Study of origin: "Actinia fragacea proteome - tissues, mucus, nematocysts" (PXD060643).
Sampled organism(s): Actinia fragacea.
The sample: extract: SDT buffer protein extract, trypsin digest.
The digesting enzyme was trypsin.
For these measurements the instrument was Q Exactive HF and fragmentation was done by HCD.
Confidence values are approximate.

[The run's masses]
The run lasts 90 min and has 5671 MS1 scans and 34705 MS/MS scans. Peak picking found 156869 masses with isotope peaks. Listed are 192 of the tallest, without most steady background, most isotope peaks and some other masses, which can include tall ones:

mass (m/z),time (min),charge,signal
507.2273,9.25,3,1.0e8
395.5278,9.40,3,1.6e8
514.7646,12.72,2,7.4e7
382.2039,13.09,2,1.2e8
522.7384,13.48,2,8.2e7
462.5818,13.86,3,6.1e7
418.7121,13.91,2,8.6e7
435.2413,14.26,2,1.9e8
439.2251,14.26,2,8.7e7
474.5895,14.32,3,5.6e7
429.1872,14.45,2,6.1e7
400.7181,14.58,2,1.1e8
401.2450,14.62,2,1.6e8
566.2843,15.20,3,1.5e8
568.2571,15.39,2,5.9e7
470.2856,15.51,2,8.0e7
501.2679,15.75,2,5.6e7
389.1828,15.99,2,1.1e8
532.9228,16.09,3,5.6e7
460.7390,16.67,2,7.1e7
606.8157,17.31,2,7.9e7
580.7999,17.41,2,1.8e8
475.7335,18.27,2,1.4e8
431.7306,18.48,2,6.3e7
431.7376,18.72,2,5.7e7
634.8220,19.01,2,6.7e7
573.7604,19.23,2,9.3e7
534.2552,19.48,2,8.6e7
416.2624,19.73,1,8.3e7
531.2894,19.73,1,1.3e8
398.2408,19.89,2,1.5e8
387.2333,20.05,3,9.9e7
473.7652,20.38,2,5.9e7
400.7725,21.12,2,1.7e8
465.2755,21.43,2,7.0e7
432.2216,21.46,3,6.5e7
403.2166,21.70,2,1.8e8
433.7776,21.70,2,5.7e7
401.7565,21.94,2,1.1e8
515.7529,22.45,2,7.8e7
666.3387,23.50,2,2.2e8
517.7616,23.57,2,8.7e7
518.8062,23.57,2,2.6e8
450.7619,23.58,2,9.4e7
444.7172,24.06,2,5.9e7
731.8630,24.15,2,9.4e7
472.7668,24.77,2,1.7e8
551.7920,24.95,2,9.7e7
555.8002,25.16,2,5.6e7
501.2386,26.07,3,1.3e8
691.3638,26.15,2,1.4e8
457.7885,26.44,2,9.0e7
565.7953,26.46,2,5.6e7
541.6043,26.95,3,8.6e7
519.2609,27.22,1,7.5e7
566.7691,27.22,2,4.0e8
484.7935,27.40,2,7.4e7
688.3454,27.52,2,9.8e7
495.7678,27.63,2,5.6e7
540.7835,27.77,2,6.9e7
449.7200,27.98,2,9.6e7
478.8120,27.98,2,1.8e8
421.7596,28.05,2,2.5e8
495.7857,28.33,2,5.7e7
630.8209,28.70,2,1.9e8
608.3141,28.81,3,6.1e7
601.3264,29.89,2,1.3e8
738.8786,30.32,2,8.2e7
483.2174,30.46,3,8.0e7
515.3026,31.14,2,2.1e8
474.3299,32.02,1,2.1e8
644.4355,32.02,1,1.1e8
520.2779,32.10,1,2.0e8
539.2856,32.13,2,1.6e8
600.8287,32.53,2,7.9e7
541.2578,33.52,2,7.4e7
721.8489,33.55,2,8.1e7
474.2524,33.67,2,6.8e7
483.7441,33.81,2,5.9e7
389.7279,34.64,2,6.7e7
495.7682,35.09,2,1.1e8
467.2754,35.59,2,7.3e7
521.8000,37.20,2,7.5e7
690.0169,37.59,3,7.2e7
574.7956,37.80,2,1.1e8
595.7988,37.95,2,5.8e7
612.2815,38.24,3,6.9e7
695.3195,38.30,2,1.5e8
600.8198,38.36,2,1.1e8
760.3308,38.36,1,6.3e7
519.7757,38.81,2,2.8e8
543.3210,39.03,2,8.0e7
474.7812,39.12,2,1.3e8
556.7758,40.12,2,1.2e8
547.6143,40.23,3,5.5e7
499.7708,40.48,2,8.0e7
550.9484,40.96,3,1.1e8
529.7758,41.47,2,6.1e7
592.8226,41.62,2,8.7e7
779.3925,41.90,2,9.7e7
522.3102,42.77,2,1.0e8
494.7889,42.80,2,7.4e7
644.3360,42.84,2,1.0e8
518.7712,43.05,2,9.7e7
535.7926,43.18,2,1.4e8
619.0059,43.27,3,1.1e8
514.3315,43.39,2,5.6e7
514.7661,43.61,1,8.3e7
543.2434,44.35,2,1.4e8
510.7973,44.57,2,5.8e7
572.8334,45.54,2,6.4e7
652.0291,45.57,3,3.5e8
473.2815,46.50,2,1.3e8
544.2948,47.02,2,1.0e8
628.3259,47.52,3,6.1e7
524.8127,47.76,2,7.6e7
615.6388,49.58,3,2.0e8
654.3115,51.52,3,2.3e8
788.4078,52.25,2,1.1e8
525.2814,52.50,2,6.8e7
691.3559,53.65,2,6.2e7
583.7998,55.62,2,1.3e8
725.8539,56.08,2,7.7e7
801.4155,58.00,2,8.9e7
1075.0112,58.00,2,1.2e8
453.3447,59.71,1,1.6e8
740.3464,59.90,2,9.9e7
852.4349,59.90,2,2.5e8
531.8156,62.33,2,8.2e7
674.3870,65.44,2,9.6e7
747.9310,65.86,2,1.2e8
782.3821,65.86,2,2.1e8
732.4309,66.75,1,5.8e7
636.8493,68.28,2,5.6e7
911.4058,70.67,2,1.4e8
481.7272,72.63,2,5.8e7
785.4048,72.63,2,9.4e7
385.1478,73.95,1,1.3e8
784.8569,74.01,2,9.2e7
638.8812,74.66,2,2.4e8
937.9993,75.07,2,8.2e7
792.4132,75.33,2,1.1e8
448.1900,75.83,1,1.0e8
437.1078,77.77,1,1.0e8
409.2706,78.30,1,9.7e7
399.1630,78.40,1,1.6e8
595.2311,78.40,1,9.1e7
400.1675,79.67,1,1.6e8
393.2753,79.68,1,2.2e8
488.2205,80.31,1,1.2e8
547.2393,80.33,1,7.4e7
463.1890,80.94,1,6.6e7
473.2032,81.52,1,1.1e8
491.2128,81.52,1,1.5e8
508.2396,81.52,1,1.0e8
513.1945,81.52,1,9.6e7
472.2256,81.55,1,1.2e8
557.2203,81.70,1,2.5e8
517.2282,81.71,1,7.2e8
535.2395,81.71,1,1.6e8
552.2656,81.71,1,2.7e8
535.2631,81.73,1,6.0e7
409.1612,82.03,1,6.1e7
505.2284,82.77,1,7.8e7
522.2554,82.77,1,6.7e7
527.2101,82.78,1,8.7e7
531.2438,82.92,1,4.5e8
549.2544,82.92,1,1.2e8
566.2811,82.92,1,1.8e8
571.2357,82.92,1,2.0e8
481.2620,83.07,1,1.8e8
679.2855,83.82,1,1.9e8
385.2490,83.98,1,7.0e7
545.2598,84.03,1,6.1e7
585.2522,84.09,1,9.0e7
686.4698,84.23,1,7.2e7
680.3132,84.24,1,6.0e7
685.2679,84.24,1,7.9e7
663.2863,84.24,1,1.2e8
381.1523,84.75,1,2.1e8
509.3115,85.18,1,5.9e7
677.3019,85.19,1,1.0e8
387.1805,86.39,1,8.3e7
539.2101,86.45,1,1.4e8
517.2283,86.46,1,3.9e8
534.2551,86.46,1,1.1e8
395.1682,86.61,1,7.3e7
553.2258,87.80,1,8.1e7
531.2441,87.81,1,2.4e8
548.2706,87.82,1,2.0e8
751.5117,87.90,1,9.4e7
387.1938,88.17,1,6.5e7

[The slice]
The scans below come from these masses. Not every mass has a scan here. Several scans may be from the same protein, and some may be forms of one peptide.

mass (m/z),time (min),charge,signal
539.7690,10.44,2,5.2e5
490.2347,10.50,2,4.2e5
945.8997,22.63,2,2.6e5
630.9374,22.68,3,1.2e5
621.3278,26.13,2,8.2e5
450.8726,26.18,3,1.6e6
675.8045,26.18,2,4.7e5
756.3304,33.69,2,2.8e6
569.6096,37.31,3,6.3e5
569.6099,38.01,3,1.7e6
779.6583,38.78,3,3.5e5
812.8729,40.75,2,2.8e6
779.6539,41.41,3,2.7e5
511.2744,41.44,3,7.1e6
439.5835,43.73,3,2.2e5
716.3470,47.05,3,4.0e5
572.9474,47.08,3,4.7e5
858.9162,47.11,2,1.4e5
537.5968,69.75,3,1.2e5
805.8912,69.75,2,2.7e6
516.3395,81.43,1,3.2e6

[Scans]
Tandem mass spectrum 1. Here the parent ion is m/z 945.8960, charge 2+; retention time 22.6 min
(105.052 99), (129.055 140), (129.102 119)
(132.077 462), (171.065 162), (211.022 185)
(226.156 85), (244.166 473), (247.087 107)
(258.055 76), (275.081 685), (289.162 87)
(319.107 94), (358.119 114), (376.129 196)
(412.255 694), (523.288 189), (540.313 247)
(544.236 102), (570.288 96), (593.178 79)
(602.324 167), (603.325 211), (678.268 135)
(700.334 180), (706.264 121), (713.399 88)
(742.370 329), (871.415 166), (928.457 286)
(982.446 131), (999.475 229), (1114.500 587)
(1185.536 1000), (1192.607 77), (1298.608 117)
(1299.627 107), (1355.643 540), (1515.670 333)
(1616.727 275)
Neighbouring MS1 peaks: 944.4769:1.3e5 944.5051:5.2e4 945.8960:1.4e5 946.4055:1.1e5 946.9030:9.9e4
Possible peptides:
1) NC[Carbamidomethyl]TC[Carbamidomethyl]GLADQESDQPAPK - 90%
Source protein: Anamorsin homolog (LOC116298663, A0A6P8ICY0, Actinia tenebrosa)
Annotation: 129.102 y1-H2O, 226.156 y2-H2O, 244.166 y2, 247.087 a2, 258.055 b2-NH3, 275.081 b2, 319.107 int. TC[Carbamidomethyl]G, 358.119 b3-H2O, 376.129 b3, 412.255 y4, 523.288 y5-NH3, 540.313 y5, 593.178 b5, 678.268 a6, 706.264 b6, 742.370 y7, 871.415 y8, 982.446 y9-NH3, 999.475 y9, 1114.500 y10, 1185.536 y11, 1355.643 y13, 1515.670 y14, 1616.727 y15

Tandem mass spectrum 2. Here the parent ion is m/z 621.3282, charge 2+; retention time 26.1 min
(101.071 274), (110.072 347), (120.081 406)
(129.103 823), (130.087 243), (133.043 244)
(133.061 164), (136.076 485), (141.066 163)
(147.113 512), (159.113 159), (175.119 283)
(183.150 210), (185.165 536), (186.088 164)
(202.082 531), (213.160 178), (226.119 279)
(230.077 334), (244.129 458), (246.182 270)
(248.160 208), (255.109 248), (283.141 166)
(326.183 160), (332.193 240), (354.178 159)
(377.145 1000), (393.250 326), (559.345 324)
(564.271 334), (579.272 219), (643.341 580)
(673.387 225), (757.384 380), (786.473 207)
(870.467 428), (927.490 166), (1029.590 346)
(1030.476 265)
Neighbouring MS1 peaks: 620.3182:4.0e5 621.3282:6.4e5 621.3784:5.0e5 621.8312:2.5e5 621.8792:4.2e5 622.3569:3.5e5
Possible peptides:
1) GGASVINPVN[Deamidated]GQK - 95%
Source protein: Carbonic anhydrase (LOC116306277, A0A6P8IXM9, Actinia tenebrosa)
Annotation: 101.071 imm(Q), 129.103 y1-H2O, 130.087 y1-NH3, 147.113 y1, 186.088 b3, 255.109 b4-H2O, 332.193 y3, 354.178 b5-H2O, 643.341 y6, 757.384 y7, 870.467 y8

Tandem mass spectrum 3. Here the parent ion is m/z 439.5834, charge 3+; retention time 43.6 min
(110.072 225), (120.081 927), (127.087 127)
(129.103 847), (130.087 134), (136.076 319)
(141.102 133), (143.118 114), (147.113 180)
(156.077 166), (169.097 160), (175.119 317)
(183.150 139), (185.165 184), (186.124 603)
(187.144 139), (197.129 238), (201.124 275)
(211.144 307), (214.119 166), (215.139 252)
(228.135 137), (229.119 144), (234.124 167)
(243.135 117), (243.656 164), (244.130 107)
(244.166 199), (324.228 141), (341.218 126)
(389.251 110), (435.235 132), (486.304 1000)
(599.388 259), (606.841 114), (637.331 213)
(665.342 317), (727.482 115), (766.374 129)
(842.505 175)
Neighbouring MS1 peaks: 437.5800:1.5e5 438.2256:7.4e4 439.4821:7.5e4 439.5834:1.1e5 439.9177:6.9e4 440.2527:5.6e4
Possible peptides:
1) NVNFDKLPTLR - 99%
Source protein: acetyl-CoA C-acetyltransferase (LOC116304251, A0A6P8IS66, Actinia tenebrosa)
Annotation: 120.081 imm(F), 175.119 y1, 186.124 a2, 214.119 b2, 243.656 y4^2, 389.251 y3, 486.304 y4, 599.388 y5, 727.482 y6, 842.505 y7

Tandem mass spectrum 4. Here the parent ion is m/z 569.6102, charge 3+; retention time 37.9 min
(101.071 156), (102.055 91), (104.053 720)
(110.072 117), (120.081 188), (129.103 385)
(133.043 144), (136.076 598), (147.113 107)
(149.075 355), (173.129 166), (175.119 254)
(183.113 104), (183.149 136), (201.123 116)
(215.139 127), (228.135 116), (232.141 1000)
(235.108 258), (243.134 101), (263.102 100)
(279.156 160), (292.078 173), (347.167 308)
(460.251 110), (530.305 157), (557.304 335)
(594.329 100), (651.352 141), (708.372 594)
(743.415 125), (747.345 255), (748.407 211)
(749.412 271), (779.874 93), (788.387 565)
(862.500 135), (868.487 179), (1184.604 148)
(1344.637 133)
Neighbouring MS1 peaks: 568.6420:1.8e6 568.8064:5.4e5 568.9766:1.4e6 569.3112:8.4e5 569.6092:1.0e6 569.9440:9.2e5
Possible peptides:
1) MC[Carbamidomethyl]NNYRPTLPLN[Deamidated]GR - 99%
Source protein: Carbonic anhydrase (LOC116306277, A0A6P8IXM9, Actinia tenebrosa)
Annotation: 104.053 imm(M), 133.043 imm(C(cam)), 136.076 imm(Y), 175.119 y1, 215.139 int. TL, 232.141 y2, 279.156 y5^2, 292.078 b2, 347.167 y3, 460.251 y4, 557.304 y5, 594.329 y10^2, 651.352 y11^2, 708.372 y12^2, 779.874 y13-NH3^2, 788.387 y13^2, 868.487 y8

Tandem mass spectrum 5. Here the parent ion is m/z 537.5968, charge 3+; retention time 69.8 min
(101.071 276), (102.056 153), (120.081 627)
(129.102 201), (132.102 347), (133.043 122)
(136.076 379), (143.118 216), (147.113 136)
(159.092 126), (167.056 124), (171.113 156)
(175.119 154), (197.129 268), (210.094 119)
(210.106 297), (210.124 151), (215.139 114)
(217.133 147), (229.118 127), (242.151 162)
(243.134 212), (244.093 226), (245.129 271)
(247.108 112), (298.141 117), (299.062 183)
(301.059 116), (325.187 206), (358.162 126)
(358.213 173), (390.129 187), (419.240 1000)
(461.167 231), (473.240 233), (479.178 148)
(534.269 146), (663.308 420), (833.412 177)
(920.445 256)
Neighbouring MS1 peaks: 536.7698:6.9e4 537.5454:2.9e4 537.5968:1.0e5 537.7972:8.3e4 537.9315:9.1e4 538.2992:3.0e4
Possible peptides:
1) EYDAVISGIEDPFR - 99%
Source protein: Cytochrome c oxidase subunit 5B, mitochondrial-like (LOC116293576, A0A6P8HW62, Actinia tenebrosa)
Annotation: 102.056 a1, 120.081 imm(F), 136.076 imm(Y), 143.118 int. AV-CO, 171.113 int. AV, 175.119 y1, 210.124 y3^2, 215.139 int. IE-CO, 217.133 int. PF-CO, 243.134 int. IE, 245.129 int. PF, 358.162 int. IED, 390.129 b3-H2O, 419.240 y3, 461.167 b4-H2O, 479.178 b4, 534.269 y4, 663.308 y5, 833.412 y7, 920.445 y8

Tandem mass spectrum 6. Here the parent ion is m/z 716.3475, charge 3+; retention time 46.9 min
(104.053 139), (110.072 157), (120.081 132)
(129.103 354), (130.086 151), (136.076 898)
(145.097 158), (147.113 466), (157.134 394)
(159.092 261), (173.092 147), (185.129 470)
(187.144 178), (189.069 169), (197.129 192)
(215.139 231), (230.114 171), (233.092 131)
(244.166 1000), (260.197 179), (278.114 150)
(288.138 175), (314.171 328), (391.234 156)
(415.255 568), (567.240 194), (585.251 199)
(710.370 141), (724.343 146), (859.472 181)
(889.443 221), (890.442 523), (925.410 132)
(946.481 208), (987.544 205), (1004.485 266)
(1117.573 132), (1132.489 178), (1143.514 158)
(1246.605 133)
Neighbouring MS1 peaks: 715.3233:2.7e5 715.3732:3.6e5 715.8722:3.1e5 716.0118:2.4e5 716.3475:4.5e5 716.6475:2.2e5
Possible peptides: not identified

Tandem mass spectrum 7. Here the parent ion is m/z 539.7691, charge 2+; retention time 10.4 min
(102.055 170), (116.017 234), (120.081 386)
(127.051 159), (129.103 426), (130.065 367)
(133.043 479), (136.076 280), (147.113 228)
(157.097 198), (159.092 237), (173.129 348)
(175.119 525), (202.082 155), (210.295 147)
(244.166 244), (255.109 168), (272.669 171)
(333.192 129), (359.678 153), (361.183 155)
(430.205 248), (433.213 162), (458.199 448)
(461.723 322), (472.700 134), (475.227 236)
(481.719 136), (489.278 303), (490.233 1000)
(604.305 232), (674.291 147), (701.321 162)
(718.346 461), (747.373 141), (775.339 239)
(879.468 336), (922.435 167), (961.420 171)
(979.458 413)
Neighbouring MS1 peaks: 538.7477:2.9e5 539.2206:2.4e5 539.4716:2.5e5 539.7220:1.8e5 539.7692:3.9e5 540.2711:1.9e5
Possible peptides:
1) VGGFNDKADR - 99%
Source protein: Retinoschisin-like (LOC116303700, A0A6P8IQE7, Actinia tenebrosa)
Annotation: 120.081 imm(F), 129.103 a2, 157.097 b2, 175.119 y1, 333.192 a4, 359.678 b7^2, 361.183 b4, 433.213 y7^2, 458.199 b5-NH3, 461.723 y8^2, 475.227 b5, 481.719 y9-NH3^2, 489.278 y4, 490.233 y9^2, 604.305 y5, 701.321 b7-NH3, 718.346 b7, 922.435 y8, 979.458 y9

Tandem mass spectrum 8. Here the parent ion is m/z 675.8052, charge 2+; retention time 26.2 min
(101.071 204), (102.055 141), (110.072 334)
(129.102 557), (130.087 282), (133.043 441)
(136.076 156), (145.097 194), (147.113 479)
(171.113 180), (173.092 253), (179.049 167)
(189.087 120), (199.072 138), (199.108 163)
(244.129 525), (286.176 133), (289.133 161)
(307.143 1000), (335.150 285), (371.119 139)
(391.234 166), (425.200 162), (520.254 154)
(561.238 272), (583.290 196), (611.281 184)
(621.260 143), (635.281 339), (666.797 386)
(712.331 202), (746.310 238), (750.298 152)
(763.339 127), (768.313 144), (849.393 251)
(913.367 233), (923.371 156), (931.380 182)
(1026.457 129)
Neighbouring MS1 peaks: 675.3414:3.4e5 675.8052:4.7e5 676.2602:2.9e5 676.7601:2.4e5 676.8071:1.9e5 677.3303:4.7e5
Possible peptides:
1) ESGDLHEYIC[Carbamidomethyl]K - 99%
Source protein: Marginal zone B- and B1-cell-specific protein-like (LOC116292285, A0A6P8HKK5, Actinia tenebrosa)
Annotation: 102.055 a1, 110.072 imm(H), 129.102 y1-H2O, 130.087 y1-NH3, 133.043 imm(C(cam)), 136.076 imm(Y), 147.113 y1, 189.087 a2, 199.072 b2-H2O, 289.133 y2-H2O, 307.143 y2, 371.119 b4-H2O, 425.200 y6^2, 583.290 y4, 611.281 y10^2, 621.260 b6-H2O, 666.797 prec-H2O^2, 712.331 y5, 768.313 b7, 849.393 y6, 913.367 b8-H2O, 931.380 b8, 1026.457 b9-H2O

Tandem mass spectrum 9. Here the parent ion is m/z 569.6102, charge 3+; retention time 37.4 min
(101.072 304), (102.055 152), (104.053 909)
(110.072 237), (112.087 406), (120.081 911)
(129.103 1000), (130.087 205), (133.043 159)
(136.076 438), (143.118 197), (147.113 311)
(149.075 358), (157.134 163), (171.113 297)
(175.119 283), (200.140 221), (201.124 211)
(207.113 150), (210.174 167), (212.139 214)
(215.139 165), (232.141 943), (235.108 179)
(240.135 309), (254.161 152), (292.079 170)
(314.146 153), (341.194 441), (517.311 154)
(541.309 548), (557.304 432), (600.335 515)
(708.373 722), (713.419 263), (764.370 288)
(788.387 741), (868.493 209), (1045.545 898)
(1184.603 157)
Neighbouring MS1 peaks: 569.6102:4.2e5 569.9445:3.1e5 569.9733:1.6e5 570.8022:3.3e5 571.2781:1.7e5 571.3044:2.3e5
The same precursor as scan 4. Recurring here: scan 4's b2, y1, y2, y5, y8, y12^2 and y13^2.
Possible peptides:
1) MC[Carbamidomethyl]NNYRPTLPLN[Deamidated]GR - 90%
Source protein: Carbonic anhydrase (LOC116306277, A0A6P8IXM9, Actinia tenebrosa)
Annotation: 104.053 imm(M), 112.087 imm(R-NH3), 133.043 imm(C(cam)), 136.076 imm(Y), 175.119 y1, 232.141 y2, 292.079 b2, 557.304 y5, 708.373 y12^2, 788.387 y13^2, 868.493 y8

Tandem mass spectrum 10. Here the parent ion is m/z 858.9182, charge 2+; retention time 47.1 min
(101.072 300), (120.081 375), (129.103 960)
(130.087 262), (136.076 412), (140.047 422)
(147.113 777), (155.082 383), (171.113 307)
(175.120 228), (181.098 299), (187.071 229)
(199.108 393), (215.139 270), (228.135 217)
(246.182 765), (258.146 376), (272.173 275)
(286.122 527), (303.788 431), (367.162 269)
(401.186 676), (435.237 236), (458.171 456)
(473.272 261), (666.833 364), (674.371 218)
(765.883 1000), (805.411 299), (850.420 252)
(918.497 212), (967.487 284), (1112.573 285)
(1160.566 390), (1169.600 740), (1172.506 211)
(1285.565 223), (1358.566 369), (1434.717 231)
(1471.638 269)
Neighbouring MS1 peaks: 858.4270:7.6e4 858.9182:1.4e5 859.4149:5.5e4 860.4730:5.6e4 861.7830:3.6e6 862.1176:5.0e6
Possible peptides:
1) DAPTYGGHLMEDAIVK - 99%
Source protein: acetyl-CoA C-acetyltransferase (LOC116304251, A0A6P8IS66, Actinia tenebrosa)
Annotation: 129.103 y1-H2O, 130.087 y1-NH3, 136.076 imm(Y), 147.113 y1, 171.113 int. PT-CO, 181.098 int. PT-H2O, 187.071 b2, 199.108 int. PT, 246.182 y2, 367.162 b4-H2O, 666.833 y12^2, 674.371 y6, 765.883 y14^2, 805.411 y7, 918.497 y8, 1112.573 y10, 1169.600 y11, 1172.506 b11, 1358.566 b13, 1471.638 b14

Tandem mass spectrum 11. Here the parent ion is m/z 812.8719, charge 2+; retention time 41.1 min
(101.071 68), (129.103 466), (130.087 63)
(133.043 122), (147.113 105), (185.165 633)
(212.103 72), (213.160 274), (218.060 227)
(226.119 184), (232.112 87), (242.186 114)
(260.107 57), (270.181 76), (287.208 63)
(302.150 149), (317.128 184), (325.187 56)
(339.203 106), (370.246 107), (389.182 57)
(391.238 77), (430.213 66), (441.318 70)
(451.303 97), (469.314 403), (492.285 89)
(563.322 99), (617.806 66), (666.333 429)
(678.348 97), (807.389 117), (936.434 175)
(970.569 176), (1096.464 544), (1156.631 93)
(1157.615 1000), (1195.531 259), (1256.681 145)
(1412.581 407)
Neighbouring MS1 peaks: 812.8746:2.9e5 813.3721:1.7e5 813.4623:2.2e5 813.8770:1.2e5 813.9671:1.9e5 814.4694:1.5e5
Possible peptides:
1) IVGC[Carbamidomethyl]VC[Carbamidomethyl]EEDATMIK - 99%
Source protein: Cytochrome c oxidase subunit 5B, mitochondrial-like (LOC116293576, A0A6P8HW62, Actinia tenebrosa)
Annotation: 129.103 y1-H2O, 130.087 y1-NH3, 133.043 imm(C(cam)), 147.113 y1, 185.165 a2, 213.160 b2, 218.060 int. GC[Carbamidomethyl], 232.112 int. C[Carbamidomethyl]V-CO, 242.186 a3, 260.107 int. C[Carbamidomethyl]V, 270.181 b3, 317.128 int. VGC[Carbamidomethyl], 391.238 y3, 430.213 b4, 492.285 y4, 563.322 y5, 678.348 y6, 807.389 y7, 936.434 y8, 1096.464 y9, 1195.531 y10, 1412.581 y12
Probable co-eluting peptide: GALKVPAINVNDSVTK, 2+, precursor 813.46. Ions: 370.246 b4, 469.314 b5, 1157.615 y11, 1256.681 y12

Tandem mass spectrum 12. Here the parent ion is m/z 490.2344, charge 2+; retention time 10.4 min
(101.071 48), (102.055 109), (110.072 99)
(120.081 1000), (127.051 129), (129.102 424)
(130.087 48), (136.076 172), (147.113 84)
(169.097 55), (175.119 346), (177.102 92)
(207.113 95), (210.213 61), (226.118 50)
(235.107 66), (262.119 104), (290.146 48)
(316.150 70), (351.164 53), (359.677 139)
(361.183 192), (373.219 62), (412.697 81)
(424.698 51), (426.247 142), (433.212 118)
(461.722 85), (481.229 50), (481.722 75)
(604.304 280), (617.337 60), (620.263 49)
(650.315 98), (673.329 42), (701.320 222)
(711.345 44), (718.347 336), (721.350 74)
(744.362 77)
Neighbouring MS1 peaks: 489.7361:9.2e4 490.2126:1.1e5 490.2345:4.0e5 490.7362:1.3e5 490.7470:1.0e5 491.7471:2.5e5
Compared with scan 7, the neutral mass is about 99.07 Da lighter. Recurring here: scan 7's y1, y5, y7^2 and y8^2. Shifted by that mass: scan 7's b4 to 262.119 (b3 here).
Possible peptides:
1) GGFNDKADR - 99%
Source protein: Retinoschisin-like (LOC116303700, A0A6P8IQE7, Actinia tenebrosa)
Annotation: 120.081 imm(F), 175.119 y1, 262.119 b3, 290.146 y2, 351.164 y6-NH3^2, 359.677 y6^2, 361.183 y3, 424.698 y7-NH3^2, 433.212 y7^2, 461.722 y8^2, 481.229 prec-H2O^2, 481.722 prec-NH3^2, 604.304 y5, 701.320 y6-NH3, 718.347 y6

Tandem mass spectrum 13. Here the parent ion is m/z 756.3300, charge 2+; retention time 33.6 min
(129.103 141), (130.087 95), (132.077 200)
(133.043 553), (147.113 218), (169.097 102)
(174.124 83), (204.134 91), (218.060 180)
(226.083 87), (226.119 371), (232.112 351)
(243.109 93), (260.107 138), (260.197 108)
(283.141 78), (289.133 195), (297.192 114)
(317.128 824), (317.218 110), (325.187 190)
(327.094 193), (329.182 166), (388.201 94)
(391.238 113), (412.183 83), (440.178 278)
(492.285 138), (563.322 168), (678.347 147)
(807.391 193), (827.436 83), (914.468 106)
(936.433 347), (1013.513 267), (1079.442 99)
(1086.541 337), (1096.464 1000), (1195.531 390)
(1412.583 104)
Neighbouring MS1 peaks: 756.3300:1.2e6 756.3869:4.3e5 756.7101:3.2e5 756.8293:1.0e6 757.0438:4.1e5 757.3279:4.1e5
Relative to scan 11, this peptide measures about 113.08 Da lighter. The peaks in common include that scan's y4, y5, y6, y7, y8, y9, y10 and y12. Shifted by that mass: that scan's b4 to 317.128 (b3 here).
Possible peptides:
1) VGC[Carbamidomethyl]VC[Carbamidomethyl]EEDATMIK - 99%
Source protein: Cytochrome c oxidase subunit 5B, mitochondrial-like (LOC116293576, A0A6P8HW62, Actinia tenebrosa)
Annotation: 129.103 a2, 130.087 y1-NH3, 133.043 imm(C(cam)), 147.113 y1, 218.060 int. GC[Carbamidomethyl], 232.112 int. C[Carbamidomethyl]V-CO, 260.107 int. C[Carbamidomethyl]V, 260.197 y2, 289.133 a3, 317.128 b3, 391.238 y3, 492.285 y4, 563.322 y5, 678.347 y6, 807.391 y7, 936.433 y8, 1079.442 y9-NH3, 1096.464 y9, 1195.531 y10, 1412.583 y12

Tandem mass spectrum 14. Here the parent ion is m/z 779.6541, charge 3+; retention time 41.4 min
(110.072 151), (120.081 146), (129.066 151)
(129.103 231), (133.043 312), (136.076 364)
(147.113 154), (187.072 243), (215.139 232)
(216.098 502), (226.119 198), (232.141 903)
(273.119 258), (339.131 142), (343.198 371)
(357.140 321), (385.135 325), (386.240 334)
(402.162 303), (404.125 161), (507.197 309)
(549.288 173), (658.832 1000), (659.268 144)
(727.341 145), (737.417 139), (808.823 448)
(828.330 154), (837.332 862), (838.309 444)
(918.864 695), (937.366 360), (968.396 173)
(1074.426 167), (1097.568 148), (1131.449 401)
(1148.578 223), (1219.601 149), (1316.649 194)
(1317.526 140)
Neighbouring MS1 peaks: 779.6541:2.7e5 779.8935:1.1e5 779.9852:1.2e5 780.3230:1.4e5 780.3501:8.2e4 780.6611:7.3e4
Possible peptides:
1) TNGEVYGPSDWGHVSEDC[Carbamidomethyl]N[Deamidated]GR - 99%
Source protein: Carbonic anhydrase (LOC116306277, A0A6P8IXM9, Actinia tenebrosa)
Annotation: 110.072 imm(H), 133.043 imm(C(cam)), 136.076 imm(Y), 187.072 int. GE, 216.098 b2, 232.141 y2, 273.119 b3, 357.140 int. GPSD, 385.135 b4-NH3, 402.162 b4, 507.197 y4, 659.268 y11^2, 808.823 y14^2, 828.330 y15-H2O^2, 837.332 y15^2, 918.864 y16^2, 937.366 y8, 968.396 y17^2, 1074.426 y9, 1131.449 y10, 1317.526 y11

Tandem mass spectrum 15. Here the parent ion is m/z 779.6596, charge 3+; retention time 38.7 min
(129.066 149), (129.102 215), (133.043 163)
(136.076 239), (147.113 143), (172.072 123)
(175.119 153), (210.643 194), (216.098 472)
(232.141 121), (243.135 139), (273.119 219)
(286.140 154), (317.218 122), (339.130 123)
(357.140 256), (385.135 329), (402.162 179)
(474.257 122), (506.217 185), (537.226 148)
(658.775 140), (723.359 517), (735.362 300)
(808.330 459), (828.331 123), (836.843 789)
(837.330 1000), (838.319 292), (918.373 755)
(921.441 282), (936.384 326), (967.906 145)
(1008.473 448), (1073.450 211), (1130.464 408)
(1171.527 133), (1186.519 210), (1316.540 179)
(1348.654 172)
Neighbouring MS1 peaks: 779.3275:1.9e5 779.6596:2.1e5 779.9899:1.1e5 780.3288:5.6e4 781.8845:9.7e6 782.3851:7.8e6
Possible peptides:
1) TNGEVYGPSDWGHVSEDC[Carbamidomethyl]NGR via the M+1 peak - 99%
Source protein: Carbonic anhydrase (LOC116306277, A0A6P8IXM9, Actinia tenebrosa)
Annotation: 133.043 imm(C(cam)), 136.076 imm(Y), 172.072 int. NG, 175.119 y1, 216.098 b2, 232.141 y2, 273.119 b3, 286.140 int. GEV, 357.140 int. GPSD, 385.135 b4-NH3, 402.162 b4, 506.217 y4, 537.226 y9^2, 658.775 y11^2, 808.330 y14^2, 828.331 y15-NH3^2, 836.843 y15^2, 918.373 y16^2, 936.384 y8, 967.906 y17^2, 1073.450 y9, 1130.464 y10, 1316.540 y11

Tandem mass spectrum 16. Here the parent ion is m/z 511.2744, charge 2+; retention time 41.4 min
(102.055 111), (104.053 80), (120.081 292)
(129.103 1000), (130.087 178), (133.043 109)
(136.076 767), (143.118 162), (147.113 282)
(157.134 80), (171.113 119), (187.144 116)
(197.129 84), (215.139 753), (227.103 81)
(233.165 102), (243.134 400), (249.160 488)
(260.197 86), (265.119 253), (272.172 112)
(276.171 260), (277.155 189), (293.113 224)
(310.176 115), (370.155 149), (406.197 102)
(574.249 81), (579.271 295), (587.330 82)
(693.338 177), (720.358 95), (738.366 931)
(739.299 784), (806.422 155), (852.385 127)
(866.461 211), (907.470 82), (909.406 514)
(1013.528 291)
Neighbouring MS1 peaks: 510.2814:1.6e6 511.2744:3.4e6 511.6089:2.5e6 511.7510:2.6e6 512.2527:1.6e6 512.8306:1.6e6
Possible peptides: unknown

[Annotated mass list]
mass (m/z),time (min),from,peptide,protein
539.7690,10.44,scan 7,VGGFNDKADR,Retinoschisin-like (A0A6P8IQE7)
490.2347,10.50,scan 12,GGFNDKADR,Retinoschisin-like (A0A6P8IQE7)
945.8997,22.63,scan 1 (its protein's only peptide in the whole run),NC[Carbamidomethyl]TC[Carbamidomethyl]GLADQESDQPAPK,Anamorsin homolog (A0A6P8ICY0) (rests on one peptide)
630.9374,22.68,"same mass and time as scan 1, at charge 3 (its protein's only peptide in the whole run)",NC[Carbamidomethyl]TC[Carbamidomethyl]GLADQESDQPAPK,Anamorsin homolog (A0A6P8ICY0) (rests on one peptide)
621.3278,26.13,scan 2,GGASVINPVN[Deamidated]GQK,Carbonic anhydrase (A0A6P8IXM9)
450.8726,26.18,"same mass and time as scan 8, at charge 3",ESGDLHEYIC[Carbamidomethyl]K,Marginal zone B- and B1-cell-specific protein-like (A0A6P8HKK5)
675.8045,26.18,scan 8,ESGDLHEYIC[Carbamidomethyl]K,Marginal zone B- and B1-cell-specific protein-like (A0A6P8HKK5)
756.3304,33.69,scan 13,VGC[Carbamidomethyl]VC[Carbamidomethyl]EEDATMIK,"Cytochrome c oxidase subunit 5B, mitochondrial-like (A0A6P8HW62)"
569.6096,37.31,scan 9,MC[Carbamidomethyl]NNYRPTLPLN[Deamidated]GR,Carbonic anhydrase (A0A6P8IXM9)
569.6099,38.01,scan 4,MC[Carbamidomethyl]NNYRPTLPLN[Deamidated]GR,Carbonic anhydrase (A0A6P8IXM9)
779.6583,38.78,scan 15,TNGEVYGPSDWGHVSEDC[Carbamidomethyl]NGR via the M+1 peak,Carbonic anhydrase (A0A6P8IXM9)
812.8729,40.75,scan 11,IVGC[Carbamidomethyl]VC[Carbamidomethyl]EEDATMIK,"Cytochrome c oxidase subunit 5B, mitochondrial-like (A0A6P8HW62)"
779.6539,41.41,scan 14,TNGEVYGPSDWGHVSEDC[Carbamidomethyl]N[Deamidated]GR,Carbonic anhydrase (A0A6P8IXM9)
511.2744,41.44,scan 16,unlabelled,-
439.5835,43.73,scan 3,NVNFDKLPTLR,acetyl-CoA C-acetyltransferase (A0A6P8IS66)
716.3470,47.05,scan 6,unlabelled,-
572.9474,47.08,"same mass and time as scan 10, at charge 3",DAPTYGGHLMEDAIVK,acetyl-CoA C-acetyltransferase (A0A6P8IS66)
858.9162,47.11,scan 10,DAPTYGGHLMEDAIVK,acetyl-CoA C-acetyltransferase (A0A6P8IS66)
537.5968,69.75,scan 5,EYDAVISGIEDPFR,"Cytochrome c oxidase subunit 5B, mitochondrial-like (A0A6P8HW62)"
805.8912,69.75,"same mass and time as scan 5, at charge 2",EYDAVISGIEDPFR,"Cytochrome c oxidase subunit 5B, mitochondrial-like (A0A6P8HW62)"
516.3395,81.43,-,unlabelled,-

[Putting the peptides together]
- Scans 2, 4, 9, 14 and 15: 3 peptides of Carbonic anhydrase (LOC116306277, A0A6P8IXM9, Actinia tenebrosa). These scans cover residues 31-51, 105-117 and 274-287 of its 715 residues.
- Scans 3 and 10: 2 peptides of acetyl-CoA C-acetyltransferase (LOC116304251, A0A6P8IS66, Actinia tenebrosa). These scans cover residues 159-174 and 252-262 of its 421 residues.
- Scans 5, 11 and 13: 3 peptides of Cytochrome c oxidase subunit 5B, mitochondrial-like (LOC116293576, A0A6P8HW62, Actinia tenebrosa). These scans cover residues 58-71 and 96-109 of its 139 residues.
- Scans 7 and 12: 2 peptides of Retinoschisin-like (LOC116303700, A0A6P8IQE7, Actinia tenebrosa). These scans cover residues 34-43 of its 303 residues.